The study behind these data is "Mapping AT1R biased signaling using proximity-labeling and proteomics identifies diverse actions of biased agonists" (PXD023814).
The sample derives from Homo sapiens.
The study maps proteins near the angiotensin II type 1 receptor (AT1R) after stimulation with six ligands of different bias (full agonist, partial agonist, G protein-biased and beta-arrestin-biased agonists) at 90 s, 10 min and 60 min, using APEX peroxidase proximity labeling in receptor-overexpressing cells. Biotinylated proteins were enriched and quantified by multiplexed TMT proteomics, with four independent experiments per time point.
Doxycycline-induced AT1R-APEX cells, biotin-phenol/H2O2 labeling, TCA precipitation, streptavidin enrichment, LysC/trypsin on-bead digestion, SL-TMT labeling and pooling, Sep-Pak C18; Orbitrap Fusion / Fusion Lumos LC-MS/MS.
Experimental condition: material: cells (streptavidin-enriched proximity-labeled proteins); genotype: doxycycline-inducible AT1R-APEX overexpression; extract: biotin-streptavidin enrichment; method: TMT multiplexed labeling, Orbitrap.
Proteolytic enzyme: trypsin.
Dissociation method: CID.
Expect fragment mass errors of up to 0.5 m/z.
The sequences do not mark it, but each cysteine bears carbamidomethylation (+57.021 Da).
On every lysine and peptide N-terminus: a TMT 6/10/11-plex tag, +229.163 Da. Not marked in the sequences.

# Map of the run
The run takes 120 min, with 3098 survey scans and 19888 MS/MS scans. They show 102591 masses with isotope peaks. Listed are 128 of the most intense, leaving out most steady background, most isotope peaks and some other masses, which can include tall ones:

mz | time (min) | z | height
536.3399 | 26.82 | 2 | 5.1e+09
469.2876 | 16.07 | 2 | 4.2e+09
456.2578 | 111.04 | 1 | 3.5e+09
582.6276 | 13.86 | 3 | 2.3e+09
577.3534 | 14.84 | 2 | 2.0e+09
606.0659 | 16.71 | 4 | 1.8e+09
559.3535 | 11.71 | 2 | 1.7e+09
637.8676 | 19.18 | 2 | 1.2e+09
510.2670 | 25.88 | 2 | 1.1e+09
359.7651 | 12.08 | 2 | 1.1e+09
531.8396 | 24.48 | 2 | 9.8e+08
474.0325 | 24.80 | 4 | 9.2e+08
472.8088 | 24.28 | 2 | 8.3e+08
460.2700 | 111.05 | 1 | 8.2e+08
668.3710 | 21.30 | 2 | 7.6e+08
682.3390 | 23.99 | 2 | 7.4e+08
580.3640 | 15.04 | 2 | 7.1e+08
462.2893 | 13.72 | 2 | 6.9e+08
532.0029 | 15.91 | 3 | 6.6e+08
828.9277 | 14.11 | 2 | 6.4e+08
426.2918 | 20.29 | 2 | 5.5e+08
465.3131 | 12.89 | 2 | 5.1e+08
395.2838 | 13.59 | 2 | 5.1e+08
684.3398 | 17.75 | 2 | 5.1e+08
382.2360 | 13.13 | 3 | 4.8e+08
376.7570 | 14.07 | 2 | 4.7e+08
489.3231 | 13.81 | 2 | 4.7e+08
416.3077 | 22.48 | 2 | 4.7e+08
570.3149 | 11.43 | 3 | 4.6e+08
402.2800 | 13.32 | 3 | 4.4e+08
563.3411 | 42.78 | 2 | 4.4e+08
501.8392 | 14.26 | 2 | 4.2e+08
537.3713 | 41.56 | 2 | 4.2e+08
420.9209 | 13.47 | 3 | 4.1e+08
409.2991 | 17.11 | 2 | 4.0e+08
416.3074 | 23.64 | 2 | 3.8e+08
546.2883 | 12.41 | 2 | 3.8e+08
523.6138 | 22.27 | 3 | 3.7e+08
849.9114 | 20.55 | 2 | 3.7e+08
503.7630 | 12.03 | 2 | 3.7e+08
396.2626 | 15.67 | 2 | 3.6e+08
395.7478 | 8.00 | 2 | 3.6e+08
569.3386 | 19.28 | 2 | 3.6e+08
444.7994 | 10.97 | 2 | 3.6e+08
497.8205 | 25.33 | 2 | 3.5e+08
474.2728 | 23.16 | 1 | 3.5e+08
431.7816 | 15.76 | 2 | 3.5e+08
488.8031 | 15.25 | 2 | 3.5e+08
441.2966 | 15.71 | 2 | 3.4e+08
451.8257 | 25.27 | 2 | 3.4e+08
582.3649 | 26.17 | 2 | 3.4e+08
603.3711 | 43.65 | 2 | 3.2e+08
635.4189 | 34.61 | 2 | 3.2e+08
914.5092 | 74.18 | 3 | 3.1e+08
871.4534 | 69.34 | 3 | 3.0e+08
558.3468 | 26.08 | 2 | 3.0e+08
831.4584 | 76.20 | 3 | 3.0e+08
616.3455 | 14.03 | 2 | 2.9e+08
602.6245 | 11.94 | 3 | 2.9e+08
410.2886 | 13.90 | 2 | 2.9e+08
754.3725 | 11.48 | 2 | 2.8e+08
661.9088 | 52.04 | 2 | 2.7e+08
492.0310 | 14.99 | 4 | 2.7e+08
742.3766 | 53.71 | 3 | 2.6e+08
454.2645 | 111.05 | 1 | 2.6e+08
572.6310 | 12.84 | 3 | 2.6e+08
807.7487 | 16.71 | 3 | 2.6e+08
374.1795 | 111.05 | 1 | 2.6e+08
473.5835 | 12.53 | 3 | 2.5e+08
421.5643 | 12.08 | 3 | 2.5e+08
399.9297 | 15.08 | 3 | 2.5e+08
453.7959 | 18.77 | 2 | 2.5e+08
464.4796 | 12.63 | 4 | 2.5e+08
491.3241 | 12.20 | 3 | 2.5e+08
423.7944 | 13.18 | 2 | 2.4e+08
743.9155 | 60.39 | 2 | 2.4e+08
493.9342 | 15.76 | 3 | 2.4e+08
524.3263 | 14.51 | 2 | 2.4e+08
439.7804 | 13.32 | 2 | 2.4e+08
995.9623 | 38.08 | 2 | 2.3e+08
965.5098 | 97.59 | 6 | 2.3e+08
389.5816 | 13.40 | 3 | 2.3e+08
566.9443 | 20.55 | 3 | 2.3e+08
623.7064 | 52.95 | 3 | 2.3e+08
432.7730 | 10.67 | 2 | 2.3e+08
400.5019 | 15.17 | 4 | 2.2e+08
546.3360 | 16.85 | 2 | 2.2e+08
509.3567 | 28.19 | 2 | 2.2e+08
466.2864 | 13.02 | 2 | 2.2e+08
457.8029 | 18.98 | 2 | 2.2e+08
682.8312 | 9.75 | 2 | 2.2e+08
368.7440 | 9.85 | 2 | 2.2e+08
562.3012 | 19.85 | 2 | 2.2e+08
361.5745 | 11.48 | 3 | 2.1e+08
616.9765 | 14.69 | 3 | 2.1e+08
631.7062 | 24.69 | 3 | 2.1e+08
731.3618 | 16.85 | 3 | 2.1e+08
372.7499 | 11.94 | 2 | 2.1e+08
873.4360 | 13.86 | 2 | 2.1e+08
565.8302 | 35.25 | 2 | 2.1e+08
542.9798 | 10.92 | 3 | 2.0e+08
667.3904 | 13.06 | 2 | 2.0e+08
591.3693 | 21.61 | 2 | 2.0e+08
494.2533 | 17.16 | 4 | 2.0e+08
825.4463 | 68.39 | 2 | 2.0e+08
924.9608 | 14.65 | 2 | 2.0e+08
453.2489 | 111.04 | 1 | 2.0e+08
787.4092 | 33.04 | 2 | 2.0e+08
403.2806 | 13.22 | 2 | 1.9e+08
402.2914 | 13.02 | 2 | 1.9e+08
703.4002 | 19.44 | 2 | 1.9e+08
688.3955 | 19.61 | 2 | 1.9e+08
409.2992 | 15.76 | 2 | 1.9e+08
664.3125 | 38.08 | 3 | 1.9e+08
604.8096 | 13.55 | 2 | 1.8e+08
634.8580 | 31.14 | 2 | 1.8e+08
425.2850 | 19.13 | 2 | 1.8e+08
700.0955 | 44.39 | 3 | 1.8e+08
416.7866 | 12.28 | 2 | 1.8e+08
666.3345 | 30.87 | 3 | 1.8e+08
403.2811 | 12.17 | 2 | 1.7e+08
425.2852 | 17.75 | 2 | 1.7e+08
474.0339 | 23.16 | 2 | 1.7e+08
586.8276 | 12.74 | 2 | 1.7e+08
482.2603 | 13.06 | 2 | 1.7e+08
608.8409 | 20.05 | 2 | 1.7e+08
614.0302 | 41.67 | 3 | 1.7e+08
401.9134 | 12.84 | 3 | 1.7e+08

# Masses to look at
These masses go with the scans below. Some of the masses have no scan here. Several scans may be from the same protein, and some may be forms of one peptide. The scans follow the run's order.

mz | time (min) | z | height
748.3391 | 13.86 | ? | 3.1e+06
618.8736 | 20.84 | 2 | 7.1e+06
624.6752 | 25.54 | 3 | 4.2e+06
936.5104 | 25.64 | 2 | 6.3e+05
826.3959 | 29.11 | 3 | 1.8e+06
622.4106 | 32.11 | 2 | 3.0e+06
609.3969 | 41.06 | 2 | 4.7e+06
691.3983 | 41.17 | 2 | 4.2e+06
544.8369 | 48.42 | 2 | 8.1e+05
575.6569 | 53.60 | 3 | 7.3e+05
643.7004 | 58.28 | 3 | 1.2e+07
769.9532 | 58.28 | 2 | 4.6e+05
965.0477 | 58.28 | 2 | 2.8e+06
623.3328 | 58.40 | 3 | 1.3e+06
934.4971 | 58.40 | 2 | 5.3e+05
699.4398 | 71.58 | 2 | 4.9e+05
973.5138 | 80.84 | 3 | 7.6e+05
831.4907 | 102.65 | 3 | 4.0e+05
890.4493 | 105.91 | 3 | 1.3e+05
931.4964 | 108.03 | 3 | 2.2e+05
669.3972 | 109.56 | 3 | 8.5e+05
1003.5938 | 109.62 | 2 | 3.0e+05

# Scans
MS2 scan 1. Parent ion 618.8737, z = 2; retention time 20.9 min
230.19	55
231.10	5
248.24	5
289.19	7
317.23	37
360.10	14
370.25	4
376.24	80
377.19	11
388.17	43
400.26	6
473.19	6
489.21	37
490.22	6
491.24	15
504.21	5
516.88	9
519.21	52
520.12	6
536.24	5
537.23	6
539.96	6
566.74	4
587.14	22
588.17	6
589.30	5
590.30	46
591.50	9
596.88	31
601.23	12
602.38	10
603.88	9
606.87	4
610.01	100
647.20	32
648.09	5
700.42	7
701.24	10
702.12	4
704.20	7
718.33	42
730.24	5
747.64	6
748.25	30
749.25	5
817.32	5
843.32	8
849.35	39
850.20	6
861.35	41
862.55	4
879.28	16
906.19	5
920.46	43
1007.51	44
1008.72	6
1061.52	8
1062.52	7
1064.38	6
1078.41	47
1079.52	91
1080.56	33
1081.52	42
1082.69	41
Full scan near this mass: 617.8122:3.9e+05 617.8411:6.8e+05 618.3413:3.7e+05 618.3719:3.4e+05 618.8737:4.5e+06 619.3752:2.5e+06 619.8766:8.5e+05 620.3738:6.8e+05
Candidate: SAMQTLK (99%)
Protein: Integrin alpha-4 (ITGA4, P13612)
Interpreted peaks:
610.01: precursor-H2O(2+)
376.24: y1
519.21: b3
590.30: y3
920.46: y6
388.17: b2
718.33: y4
861.35: b6
849.35: y5
489.21: y2
317.23: b1
647.20: b4
748.25: b5
491.24: a3
360.10: a2
377.19: y1 isotope
701.24: y4-NH3
843.32: b6-H2O
700.42: y4-H2O
289.19: a1
850.20: y5 isotope
520.12: b3 isotope
490.22: y2 isotope
749.25: b5 isotope
648.09: b4 isotope
730.24: b5-H2O
702.12: y4-NH3 isotope
370.25: b2-H2O

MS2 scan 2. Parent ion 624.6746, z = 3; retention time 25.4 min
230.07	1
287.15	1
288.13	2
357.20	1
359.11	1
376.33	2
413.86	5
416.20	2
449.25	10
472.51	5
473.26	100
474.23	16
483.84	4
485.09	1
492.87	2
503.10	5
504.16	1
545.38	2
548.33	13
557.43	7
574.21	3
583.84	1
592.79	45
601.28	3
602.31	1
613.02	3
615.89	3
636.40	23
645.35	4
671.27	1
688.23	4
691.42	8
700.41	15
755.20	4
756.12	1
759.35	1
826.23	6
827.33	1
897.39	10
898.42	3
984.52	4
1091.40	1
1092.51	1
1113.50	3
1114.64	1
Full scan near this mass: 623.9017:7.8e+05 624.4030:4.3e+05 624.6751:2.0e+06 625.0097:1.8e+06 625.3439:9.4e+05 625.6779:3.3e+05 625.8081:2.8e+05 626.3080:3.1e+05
Candidate: EADPLAASEASQPK (99%)
Protein: Phosphatidylinositol 4-kinase alpha (PI4KA, P42356) (or a close relative)
Interpreted peaks:
473.26: y2
592.79: b10(2+)
636.40: b11(2+)
474.23: y2 isotope
700.41: b12(2+)
548.33: b9-H2O(2+)
897.39: b7
449.25: b7(2+)
691.42: b12-H2O(2+)
557.43: b9(2+)
826.23: b6
755.20: b5
688.23: y4
483.84: b8-H2O(2+)
984.52: b8
615.89: y10(2+)
898.42: b7 isotope
601.28: y3
1113.50: b9
376.33: y1
545.38: b3
756.12: b5 isotope
602.31: y3 isotope
827.33: b6 isotope
1114.64: b9 isotope

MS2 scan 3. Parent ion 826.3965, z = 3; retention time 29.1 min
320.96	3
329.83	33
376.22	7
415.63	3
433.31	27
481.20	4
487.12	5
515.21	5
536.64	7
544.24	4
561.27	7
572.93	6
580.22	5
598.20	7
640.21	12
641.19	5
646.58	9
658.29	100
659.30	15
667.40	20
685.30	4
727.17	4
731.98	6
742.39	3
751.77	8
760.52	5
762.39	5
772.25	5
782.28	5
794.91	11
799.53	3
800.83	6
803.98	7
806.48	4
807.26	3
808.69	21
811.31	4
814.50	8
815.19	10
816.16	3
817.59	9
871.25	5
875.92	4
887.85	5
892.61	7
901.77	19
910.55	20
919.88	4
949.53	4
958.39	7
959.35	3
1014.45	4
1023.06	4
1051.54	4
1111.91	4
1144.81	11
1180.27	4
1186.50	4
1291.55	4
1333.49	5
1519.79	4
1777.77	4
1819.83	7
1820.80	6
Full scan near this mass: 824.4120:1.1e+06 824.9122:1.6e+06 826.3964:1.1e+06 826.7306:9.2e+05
Candidate: no peptide assigned

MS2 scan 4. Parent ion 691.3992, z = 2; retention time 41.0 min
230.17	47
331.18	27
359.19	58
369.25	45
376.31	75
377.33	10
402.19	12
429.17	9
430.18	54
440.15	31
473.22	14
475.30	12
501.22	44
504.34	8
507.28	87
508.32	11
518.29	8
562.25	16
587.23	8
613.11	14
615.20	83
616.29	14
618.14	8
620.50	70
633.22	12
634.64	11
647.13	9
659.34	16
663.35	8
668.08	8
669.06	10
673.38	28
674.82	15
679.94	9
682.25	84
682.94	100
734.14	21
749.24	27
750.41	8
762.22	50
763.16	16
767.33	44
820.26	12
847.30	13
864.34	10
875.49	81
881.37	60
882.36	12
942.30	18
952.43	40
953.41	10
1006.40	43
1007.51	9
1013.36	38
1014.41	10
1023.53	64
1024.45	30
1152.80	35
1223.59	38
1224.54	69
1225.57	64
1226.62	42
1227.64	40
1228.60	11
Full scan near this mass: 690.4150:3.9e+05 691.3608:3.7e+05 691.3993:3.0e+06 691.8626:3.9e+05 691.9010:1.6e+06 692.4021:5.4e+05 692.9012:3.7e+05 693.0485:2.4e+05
Candidate: EAANFIMK (99%)
Protein: Phosphatidylinositol 4-kinase alpha (PI4KA, P42356) (or a close relative)
Interpreted peaks:
507.28: y2
682.25: precursor-H2O(2+)
615.20: b4
875.49: b6
376.31: y1
620.50: y3
1023.53: y7
881.37: y5
359.19: b1
430.18: b2
762.22: b5
767.33: y4
501.22: b3
1006.40: b7
952.43: y6
1024.45: y7 isotope
331.18: a1
763.16: b5 isotope
616.29: b4 isotope
473.22: a3
402.19: a2
882.36: y5 isotope
508.32: y2 isotope
953.41: y6 isotope
864.34: y5-NH3
377.33: y1 isotope
1007.51: b7 isotope
587.23: a4

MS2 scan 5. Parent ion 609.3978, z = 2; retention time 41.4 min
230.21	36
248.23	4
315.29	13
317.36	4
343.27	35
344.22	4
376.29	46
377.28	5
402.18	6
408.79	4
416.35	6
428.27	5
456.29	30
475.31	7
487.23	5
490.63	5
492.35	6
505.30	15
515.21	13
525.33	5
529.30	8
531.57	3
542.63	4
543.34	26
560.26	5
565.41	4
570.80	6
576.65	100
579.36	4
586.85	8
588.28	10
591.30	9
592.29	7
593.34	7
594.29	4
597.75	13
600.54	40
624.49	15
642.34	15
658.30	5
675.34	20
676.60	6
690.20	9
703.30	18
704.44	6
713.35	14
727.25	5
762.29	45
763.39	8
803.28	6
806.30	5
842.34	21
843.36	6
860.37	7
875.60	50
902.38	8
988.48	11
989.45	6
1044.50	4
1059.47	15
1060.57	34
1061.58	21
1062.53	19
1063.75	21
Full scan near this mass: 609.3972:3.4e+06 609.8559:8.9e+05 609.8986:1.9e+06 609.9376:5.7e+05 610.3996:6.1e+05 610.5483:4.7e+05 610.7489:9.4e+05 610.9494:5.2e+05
Candidate: LLSVAEK (99%)
Protein: Enhancer of mRNA-decapping protein 3 (EDC3, Q96F86)
Interpreted peaks:
576.65: y3
875.60: y6
376.29: y1
762.29: y5
600.54: precursor-H2O(2+)
343.27: b1
456.29: b2
543.34: b3
842.34: b6
675.34: y4
642.34: b4
505.30: y2
624.49: b4-H2O
713.35: b5
515.21: a3
315.29: a1
763.39: y5 isotope
843.36: b6 isotope
658.30: y4-NH3
428.27: a2
525.33: b3-H2O
377.28: y1 isotope
487.23: y2-H2O

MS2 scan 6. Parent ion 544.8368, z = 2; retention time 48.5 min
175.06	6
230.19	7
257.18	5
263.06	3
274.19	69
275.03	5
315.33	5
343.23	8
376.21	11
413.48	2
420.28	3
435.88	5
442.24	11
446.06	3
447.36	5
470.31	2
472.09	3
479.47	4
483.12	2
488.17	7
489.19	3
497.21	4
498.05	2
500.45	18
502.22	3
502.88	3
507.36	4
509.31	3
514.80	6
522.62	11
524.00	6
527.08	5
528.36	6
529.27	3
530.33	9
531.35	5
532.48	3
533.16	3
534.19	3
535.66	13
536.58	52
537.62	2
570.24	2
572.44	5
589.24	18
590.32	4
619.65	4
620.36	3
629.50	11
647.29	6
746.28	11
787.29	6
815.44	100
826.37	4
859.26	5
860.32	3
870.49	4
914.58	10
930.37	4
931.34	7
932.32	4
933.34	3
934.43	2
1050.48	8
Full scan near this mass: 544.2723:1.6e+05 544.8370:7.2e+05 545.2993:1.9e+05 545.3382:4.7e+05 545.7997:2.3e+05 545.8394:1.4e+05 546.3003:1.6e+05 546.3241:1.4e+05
Candidate: LVFPEVR (95%)
Protein: Protein sidekick-1 (SDK1, Q7Z5N4)
Interpreted peaks:
815.44: b5
274.19: y2
536.58: precursor-NH3(2+)
589.24: b3
535.66: precursor-H2O(2+)
746.28: y6
442.24: b2
914.58: b6
343.23: b1
175.06: y1
647.29: y5
257.18: y2-NH3
590.32: b3 isotope

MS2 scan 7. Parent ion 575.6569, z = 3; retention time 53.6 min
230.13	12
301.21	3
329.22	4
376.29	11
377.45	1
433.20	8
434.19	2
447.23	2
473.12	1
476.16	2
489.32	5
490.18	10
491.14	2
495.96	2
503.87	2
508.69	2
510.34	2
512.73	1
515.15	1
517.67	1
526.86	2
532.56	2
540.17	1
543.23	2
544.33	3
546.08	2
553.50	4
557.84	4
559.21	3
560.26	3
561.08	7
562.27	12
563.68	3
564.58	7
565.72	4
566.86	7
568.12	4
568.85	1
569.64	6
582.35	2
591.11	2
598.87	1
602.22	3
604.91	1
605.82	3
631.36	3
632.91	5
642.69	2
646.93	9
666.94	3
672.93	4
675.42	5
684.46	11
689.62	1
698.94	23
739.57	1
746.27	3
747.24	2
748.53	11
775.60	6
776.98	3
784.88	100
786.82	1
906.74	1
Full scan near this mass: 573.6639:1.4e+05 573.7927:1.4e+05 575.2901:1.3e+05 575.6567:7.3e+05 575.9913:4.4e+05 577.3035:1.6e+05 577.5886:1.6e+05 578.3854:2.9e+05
Candidate: VWSPLVTEEGK plus a sodium ion in place of a proton (+21.982 Da), site not determined (90%)
Protein: PDZ and LIM domain protein 1 (PDLIM1, O00151)
Interpreted peaks:
698.94: y10(2+)
562.27: y3
376.29: y1
646.93: b9(2+)
433.20: y2
675.42: b10(2+)
329.22: b1
605.82: y9(2+)
301.21: a1
602.22: b3
544.33: y3-H2O
434.19: y2 isotope
377.45: y1 isotope

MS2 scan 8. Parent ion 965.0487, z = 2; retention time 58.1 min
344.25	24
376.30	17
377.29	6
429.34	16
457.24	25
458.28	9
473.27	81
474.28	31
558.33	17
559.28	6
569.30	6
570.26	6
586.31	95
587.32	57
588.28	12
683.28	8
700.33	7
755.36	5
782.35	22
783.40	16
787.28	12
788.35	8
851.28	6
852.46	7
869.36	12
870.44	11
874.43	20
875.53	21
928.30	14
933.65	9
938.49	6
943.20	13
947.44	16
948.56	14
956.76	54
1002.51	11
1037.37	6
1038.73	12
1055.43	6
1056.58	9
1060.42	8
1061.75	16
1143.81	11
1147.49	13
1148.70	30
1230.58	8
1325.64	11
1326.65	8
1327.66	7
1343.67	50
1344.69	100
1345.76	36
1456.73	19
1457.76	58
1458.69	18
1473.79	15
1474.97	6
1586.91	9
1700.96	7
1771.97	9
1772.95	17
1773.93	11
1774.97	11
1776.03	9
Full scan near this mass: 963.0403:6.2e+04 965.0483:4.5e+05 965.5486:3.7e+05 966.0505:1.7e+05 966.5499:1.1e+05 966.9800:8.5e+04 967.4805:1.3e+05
Candidate: NLEPVSWSSLNPK (99%)
Protein: Ephrin-B1 (EFNB1, P98172)
Interpreted peaks:
586.31: b3
473.27: y2
1343.67: y10
474.28: y2 isotope
457.24: b2
344.25: b1
782.35: b5
874.43: y6
1456.73: b11
558.33: a3
376.30: y1
429.34: a2
1147.49: y8
869.36: b6
1325.64: b10-NH3 or y10-H2O
458.28: b2 isotope
1060.42: y7
700.33: y4
852.46: b6-NH3
1037.37: b7-H2O
1055.43: b7
377.29: y1 isotope

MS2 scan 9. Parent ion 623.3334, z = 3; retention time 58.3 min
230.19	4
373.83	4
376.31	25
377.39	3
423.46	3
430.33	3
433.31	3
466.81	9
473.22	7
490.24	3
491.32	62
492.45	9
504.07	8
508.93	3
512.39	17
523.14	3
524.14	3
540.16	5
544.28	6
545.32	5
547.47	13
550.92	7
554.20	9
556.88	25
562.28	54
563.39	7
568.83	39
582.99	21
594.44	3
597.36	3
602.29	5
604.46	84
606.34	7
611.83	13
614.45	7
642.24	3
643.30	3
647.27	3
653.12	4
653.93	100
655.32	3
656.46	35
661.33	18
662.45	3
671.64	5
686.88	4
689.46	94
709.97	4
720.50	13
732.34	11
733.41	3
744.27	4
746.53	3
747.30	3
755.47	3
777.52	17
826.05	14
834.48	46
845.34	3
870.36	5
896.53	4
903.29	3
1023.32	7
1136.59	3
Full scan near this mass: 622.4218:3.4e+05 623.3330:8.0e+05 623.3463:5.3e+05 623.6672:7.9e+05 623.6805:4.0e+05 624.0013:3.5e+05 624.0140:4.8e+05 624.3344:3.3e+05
Candidate: SGMMQCVIAVADK (99%)
Protein: Phosphatidylinositol 4-kinase alpha (PI4KA, P42356)
Interpreted peaks:
653.93: b10(2+)
689.46: b11(2+)
604.46: b9(2+)
491.32: y2
562.28: y3
568.83: b8(2+)
376.31: y1
661.33: y4
512.39: b7(2+)
732.34: y5
492.45: y2 isotope
563.39: y3 isotope
1023.32: b7
377.39: y1 isotope
662.45: y4 isotope
845.34: y6
643.30: y4-H2O
733.41: y5 isotope
423.46: y6(2+)
1136.59: b8

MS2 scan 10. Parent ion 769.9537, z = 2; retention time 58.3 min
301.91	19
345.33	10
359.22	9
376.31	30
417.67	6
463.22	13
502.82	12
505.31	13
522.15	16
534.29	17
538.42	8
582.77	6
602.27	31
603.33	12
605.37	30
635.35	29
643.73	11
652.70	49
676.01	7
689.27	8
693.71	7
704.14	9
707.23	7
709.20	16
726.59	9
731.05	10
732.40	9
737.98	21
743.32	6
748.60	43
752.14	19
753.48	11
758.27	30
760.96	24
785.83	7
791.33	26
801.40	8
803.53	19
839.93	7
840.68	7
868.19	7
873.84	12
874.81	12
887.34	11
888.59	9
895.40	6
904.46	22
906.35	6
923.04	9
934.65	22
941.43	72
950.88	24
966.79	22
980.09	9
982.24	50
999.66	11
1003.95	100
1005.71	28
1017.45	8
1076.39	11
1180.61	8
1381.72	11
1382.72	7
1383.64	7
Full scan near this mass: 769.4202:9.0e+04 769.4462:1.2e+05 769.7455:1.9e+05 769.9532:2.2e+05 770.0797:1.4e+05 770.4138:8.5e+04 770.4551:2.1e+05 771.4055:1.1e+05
Candidate: EYILWAASK (99%)
Protein: Phosphatidylinositol 4-kinase alpha (PI4KA, P42356)
Interpreted peaks:
748.60: b4
376.31: y1
605.37: y4
635.35: b3
1005.71: b6
791.33: y5
760.96: precursor-H2O(2+)
904.46: y6
934.65: b5
534.29: y3
522.15: b2
463.22: y2
999.66: y7-H2O
1076.39: b7
359.22: b1
1017.45: y7
1180.61: y8

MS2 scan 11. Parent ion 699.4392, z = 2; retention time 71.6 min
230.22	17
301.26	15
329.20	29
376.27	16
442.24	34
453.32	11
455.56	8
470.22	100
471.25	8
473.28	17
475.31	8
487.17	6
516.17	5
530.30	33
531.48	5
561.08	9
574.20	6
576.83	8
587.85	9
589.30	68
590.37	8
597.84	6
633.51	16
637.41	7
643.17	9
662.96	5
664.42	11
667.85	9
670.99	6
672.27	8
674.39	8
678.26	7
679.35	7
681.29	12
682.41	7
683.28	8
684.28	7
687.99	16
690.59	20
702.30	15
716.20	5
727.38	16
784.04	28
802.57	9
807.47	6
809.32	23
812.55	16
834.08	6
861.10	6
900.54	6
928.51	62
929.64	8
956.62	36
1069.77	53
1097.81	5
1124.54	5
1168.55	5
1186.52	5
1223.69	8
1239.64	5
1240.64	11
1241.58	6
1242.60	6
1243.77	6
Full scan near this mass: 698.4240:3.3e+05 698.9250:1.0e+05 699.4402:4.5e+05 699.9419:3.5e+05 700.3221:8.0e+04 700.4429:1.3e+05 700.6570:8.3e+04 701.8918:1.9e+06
Candidate: VLFLPEPVVR (99%)
Protein: Protein sidekick-1 (SDK1, Q7Z5N4)
Interpreted peaks:
470.22: y4
589.30: b3
928.51: b6
1069.77: y9
956.62: y8
442.24: b2
329.20: b1
809.32: y7
690.59: precursor-H2O(2+)
301.26: a1
702.30: b4
929.64: b6 isotope
674.39: a4
590.37: b3 isotope
1223.69: b9
471.25: y4 isotope
678.26: y6-H2O
900.54: a6
1124.54: b8

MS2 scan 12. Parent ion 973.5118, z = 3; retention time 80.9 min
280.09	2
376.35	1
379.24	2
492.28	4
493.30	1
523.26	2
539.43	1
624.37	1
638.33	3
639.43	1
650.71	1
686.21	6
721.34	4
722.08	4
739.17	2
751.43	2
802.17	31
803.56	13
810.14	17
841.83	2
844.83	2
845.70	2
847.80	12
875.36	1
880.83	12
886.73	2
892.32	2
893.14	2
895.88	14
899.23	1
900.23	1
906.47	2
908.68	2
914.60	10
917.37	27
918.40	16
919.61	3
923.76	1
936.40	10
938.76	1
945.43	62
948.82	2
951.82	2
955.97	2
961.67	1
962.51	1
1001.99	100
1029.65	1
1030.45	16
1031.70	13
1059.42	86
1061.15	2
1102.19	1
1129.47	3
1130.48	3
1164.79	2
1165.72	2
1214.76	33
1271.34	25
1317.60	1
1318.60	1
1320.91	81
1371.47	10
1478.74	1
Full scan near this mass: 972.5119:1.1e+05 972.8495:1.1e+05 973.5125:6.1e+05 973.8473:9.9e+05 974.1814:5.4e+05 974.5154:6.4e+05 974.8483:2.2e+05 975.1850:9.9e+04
Candidate: LYLVRPEQAAACSTVLDPNVLVTC (99%)
Protein: Ephrin-B1 (EFNB1, P98172)
Interpreted peaks:
1001.99: b16(2+)
1059.42: b17(2+)
945.43: b15(2+)
802.17: y7
917.37: y8
1030.45: y9
918.40: y8 isotope
895.88: b14(2+)
936.40: b15-NH3(2+) or b15-H2O(2+)
686.21: b10(2+)
721.34: b11(2+)
492.28: y4
1129.47: y10
280.09: y2
493.30: y4 isotope

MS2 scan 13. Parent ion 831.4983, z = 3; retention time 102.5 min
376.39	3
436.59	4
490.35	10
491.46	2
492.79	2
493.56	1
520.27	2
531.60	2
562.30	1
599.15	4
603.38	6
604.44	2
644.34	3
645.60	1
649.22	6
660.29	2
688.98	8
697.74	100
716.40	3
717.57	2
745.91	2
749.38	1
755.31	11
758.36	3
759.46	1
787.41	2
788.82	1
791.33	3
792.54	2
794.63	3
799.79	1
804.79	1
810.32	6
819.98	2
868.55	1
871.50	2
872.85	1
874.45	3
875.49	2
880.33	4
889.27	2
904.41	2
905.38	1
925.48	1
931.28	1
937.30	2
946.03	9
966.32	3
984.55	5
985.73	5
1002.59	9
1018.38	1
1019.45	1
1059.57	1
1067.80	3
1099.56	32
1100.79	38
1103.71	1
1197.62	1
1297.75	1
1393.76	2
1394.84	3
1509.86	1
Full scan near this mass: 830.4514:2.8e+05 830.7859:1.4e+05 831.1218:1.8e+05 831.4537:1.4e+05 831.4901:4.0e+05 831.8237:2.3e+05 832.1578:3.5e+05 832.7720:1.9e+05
Candidate: STIINLLDPPPEVSALINK (99%)
Protein: Phosphatidylinositol 4-kinase alpha (PI4KA, P42356)
Interpreted peaks:
697.74: y11(2+)
1099.56: b8
755.31: y12(2+)
490.35: y2
946.03: b16(2+)
603.38: y3
984.55: b7
758.36: b5
874.45: y6
644.34: b4
716.40: y4
745.91: y12-H2O(2+)
491.46: y2 isotope
604.44: y3 isotope
871.50: b6
1393.76: y11
875.49: y6 isotope
759.46: b5 isotope

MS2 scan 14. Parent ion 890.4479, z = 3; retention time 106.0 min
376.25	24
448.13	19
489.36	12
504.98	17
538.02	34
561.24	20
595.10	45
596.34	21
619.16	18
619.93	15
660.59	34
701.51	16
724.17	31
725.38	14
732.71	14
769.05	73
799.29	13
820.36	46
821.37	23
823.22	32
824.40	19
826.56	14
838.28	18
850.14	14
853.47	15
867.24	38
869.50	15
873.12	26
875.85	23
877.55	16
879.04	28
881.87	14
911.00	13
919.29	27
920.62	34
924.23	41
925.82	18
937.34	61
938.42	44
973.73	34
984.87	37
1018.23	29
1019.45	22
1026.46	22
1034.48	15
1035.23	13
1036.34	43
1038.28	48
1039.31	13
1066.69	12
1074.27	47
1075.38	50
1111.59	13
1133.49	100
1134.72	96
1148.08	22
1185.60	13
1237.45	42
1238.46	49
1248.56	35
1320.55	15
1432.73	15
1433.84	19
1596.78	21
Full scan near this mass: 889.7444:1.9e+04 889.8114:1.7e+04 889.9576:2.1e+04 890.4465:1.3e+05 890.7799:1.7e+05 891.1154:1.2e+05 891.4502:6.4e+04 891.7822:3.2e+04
Candidate: AFIGSDVVDWLYHNVEGFTDR (99%)
Protein: Segment polarity protein dishevelled homolog DVL-3 (DVL3, Q92997)
Interpreted peaks:
1133.49: b9
769.05: y12(2+)
937.34: y8
1038.28: b16(2+)
1074.27: y9
820.36: b6
595.10: y5
938.42: y8 isotope
1237.45: y10
924.23: b14(2+)
1248.56: b20(2+)
660.59: b10(2+)
538.02: y4
823.22: y7
724.17: y6
919.29: b7 or y8-H2O
875.85: y14(2+)
821.37: b6 isotope
1026.46: y17(2+)
561.24: b3
824.40: y7 isotope
448.13: b2
619.16: y10(2+)
925.82: y15(2+)
1432.73: b11
826.56: y13(2+)
1111.59: y19(2+)
1066.69: b17(2+)

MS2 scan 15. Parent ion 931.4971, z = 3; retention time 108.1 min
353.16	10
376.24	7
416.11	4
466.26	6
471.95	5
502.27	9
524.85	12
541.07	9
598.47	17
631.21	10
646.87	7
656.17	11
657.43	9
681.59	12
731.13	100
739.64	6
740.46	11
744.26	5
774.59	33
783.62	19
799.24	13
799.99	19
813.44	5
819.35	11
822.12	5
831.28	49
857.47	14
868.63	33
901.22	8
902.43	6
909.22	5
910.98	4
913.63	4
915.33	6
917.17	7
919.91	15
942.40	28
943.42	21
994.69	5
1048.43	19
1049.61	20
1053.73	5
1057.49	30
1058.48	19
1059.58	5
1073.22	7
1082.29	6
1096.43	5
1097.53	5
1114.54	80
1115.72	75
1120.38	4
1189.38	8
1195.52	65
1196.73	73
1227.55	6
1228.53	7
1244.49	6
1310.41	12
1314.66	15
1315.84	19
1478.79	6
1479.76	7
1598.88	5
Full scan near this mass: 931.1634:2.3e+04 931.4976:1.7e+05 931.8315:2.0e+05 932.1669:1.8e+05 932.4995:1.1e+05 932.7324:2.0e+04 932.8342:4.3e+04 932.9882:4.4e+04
Candidate: QWVEEFFPSVSLGDPTLETLLR (99%)
Protein: Lipase maturation factor 2 (LMF2, Q9BU23)
Interpreted peaks:
1114.54: y10
1196.73: b19(2+)
1195.52: b7
868.63: b13(2+)
774.59: b11-H2O(2+)
1057.49: y9
942.40: y8
943.42: y8 isotope
1048.43: b6
1058.48: y9 isotope
783.62: b11(2+)
598.47: b7(2+)
1314.66: y12
799.24: y15(2+)
524.85: b6(2+)
631.21: y5
502.27: y4
1478.79: b10
1227.55: y11
471.95: y8(2+)
1096.43: y10-H2O

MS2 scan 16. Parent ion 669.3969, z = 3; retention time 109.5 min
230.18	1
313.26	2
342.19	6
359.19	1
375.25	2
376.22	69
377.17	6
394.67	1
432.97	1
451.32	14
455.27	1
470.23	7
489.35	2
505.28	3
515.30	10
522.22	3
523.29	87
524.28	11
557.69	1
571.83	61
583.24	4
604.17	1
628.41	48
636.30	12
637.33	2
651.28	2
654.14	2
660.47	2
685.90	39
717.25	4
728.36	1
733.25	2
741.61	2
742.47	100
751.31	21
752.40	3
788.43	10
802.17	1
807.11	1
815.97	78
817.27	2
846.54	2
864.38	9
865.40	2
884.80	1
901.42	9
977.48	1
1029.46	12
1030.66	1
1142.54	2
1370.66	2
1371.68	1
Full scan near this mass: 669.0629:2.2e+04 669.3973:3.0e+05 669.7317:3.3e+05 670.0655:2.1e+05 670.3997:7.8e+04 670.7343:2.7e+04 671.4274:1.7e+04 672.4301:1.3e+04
Candidate: QDMLALQIIDLFK (99%)
Protein: Phosphatidylinositol 4-kinase alpha (PI4KA, P42356) (or a close relative)
Interpreted peaks:
742.47: b11(2+)
523.29: y2
815.97: b12(2+)
376.22: y1
571.83: b8(2+)
628.41: b9(2+)
685.90: b10(2+)
751.31: y4
451.32: b6(2+)
1029.46: b7
636.30: y3
524.28: y2 isotope
515.30: b7(2+)
788.43: b5
901.42: b6
864.38: y5
377.17: y1 isotope
717.25: b4
752.40: y4 isotope
505.28: y2-H2O
846.54: y5-H2O
637.33: y3 isotope
1370.66: b10
865.40: y5 isotope
1142.54: b8
1030.66: b7 isotope
604.17: b3
1371.68: b10 isotope

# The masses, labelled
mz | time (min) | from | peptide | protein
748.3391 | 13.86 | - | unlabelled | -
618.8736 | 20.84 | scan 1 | SAMQTLK | ITGA4
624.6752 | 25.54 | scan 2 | EADPLAASEASQPK | PI4KA (or a close relative)
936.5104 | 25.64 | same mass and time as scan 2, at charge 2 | EADPLAASEASQPK | PI4KA (or a close relative)
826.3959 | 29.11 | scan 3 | unlabelled | -
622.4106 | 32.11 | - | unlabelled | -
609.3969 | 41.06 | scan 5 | LLSVAEK | EDC3
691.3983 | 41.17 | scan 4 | EAANFIMK | PI4KA (or a close relative)
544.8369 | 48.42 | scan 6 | LVFPEVR | SDK1
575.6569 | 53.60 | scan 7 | VWSPLVTEEGK + a sodium ion in place of a proton (+21.982 Da) (site open) | PDLIM1
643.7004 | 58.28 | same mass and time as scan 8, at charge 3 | NLEPVSWSSLNPK | EFNB1
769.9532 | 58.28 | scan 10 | EYILWAASK | PI4KA
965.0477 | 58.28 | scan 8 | NLEPVSWSSLNPK | EFNB1
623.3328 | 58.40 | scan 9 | SGMMQCVIAVADK | PI4KA
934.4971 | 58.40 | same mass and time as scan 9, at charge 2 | SGMMQCVIAVADK | PI4KA
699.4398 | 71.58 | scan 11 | VLFLPEPVVR | SDK1
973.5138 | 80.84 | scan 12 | LYLVRPEQAAACSTVLDPNVLVTC | EFNB1
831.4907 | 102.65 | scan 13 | STIINLLDPPPEVSALINK | PI4KA
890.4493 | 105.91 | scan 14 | AFIGSDVVDWLYHNVEGFTDR | DVL3
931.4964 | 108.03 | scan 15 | QWVEEFFPSVSLGDPTLETLLR | LMF2
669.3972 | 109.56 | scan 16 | QDMLALQIIDLFK | PI4KA (or a close relative)
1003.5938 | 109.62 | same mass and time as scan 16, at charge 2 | QDMLALQIIDLFK | PI4KA (or a close relative)

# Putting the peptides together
- Scans 2, 4, 9, 10, 13 and 16: 6 peptides of Phosphatidylinositol 4-kinase alpha (PI4KA, P42356). These scans cover residues 866-884, 930-942, 1273-1286, 1671-1679, 1857-1869 and 2069-2076 of its 2102 residues. 3 of the peptides could also come from a close relative.
- Scans 6 and 11: 2 peptides of Protein sidekick-1 (SDK1, Q7Z5N4). These scans cover residues 1384-1390 and 1755-1764 of its 2213 residues.
- Scans 8 and 12: 2 peptides of Ephrin-B1 (EFNB1, P98172). These scans cover residues 31-43 and 78-101 of its 346 residues.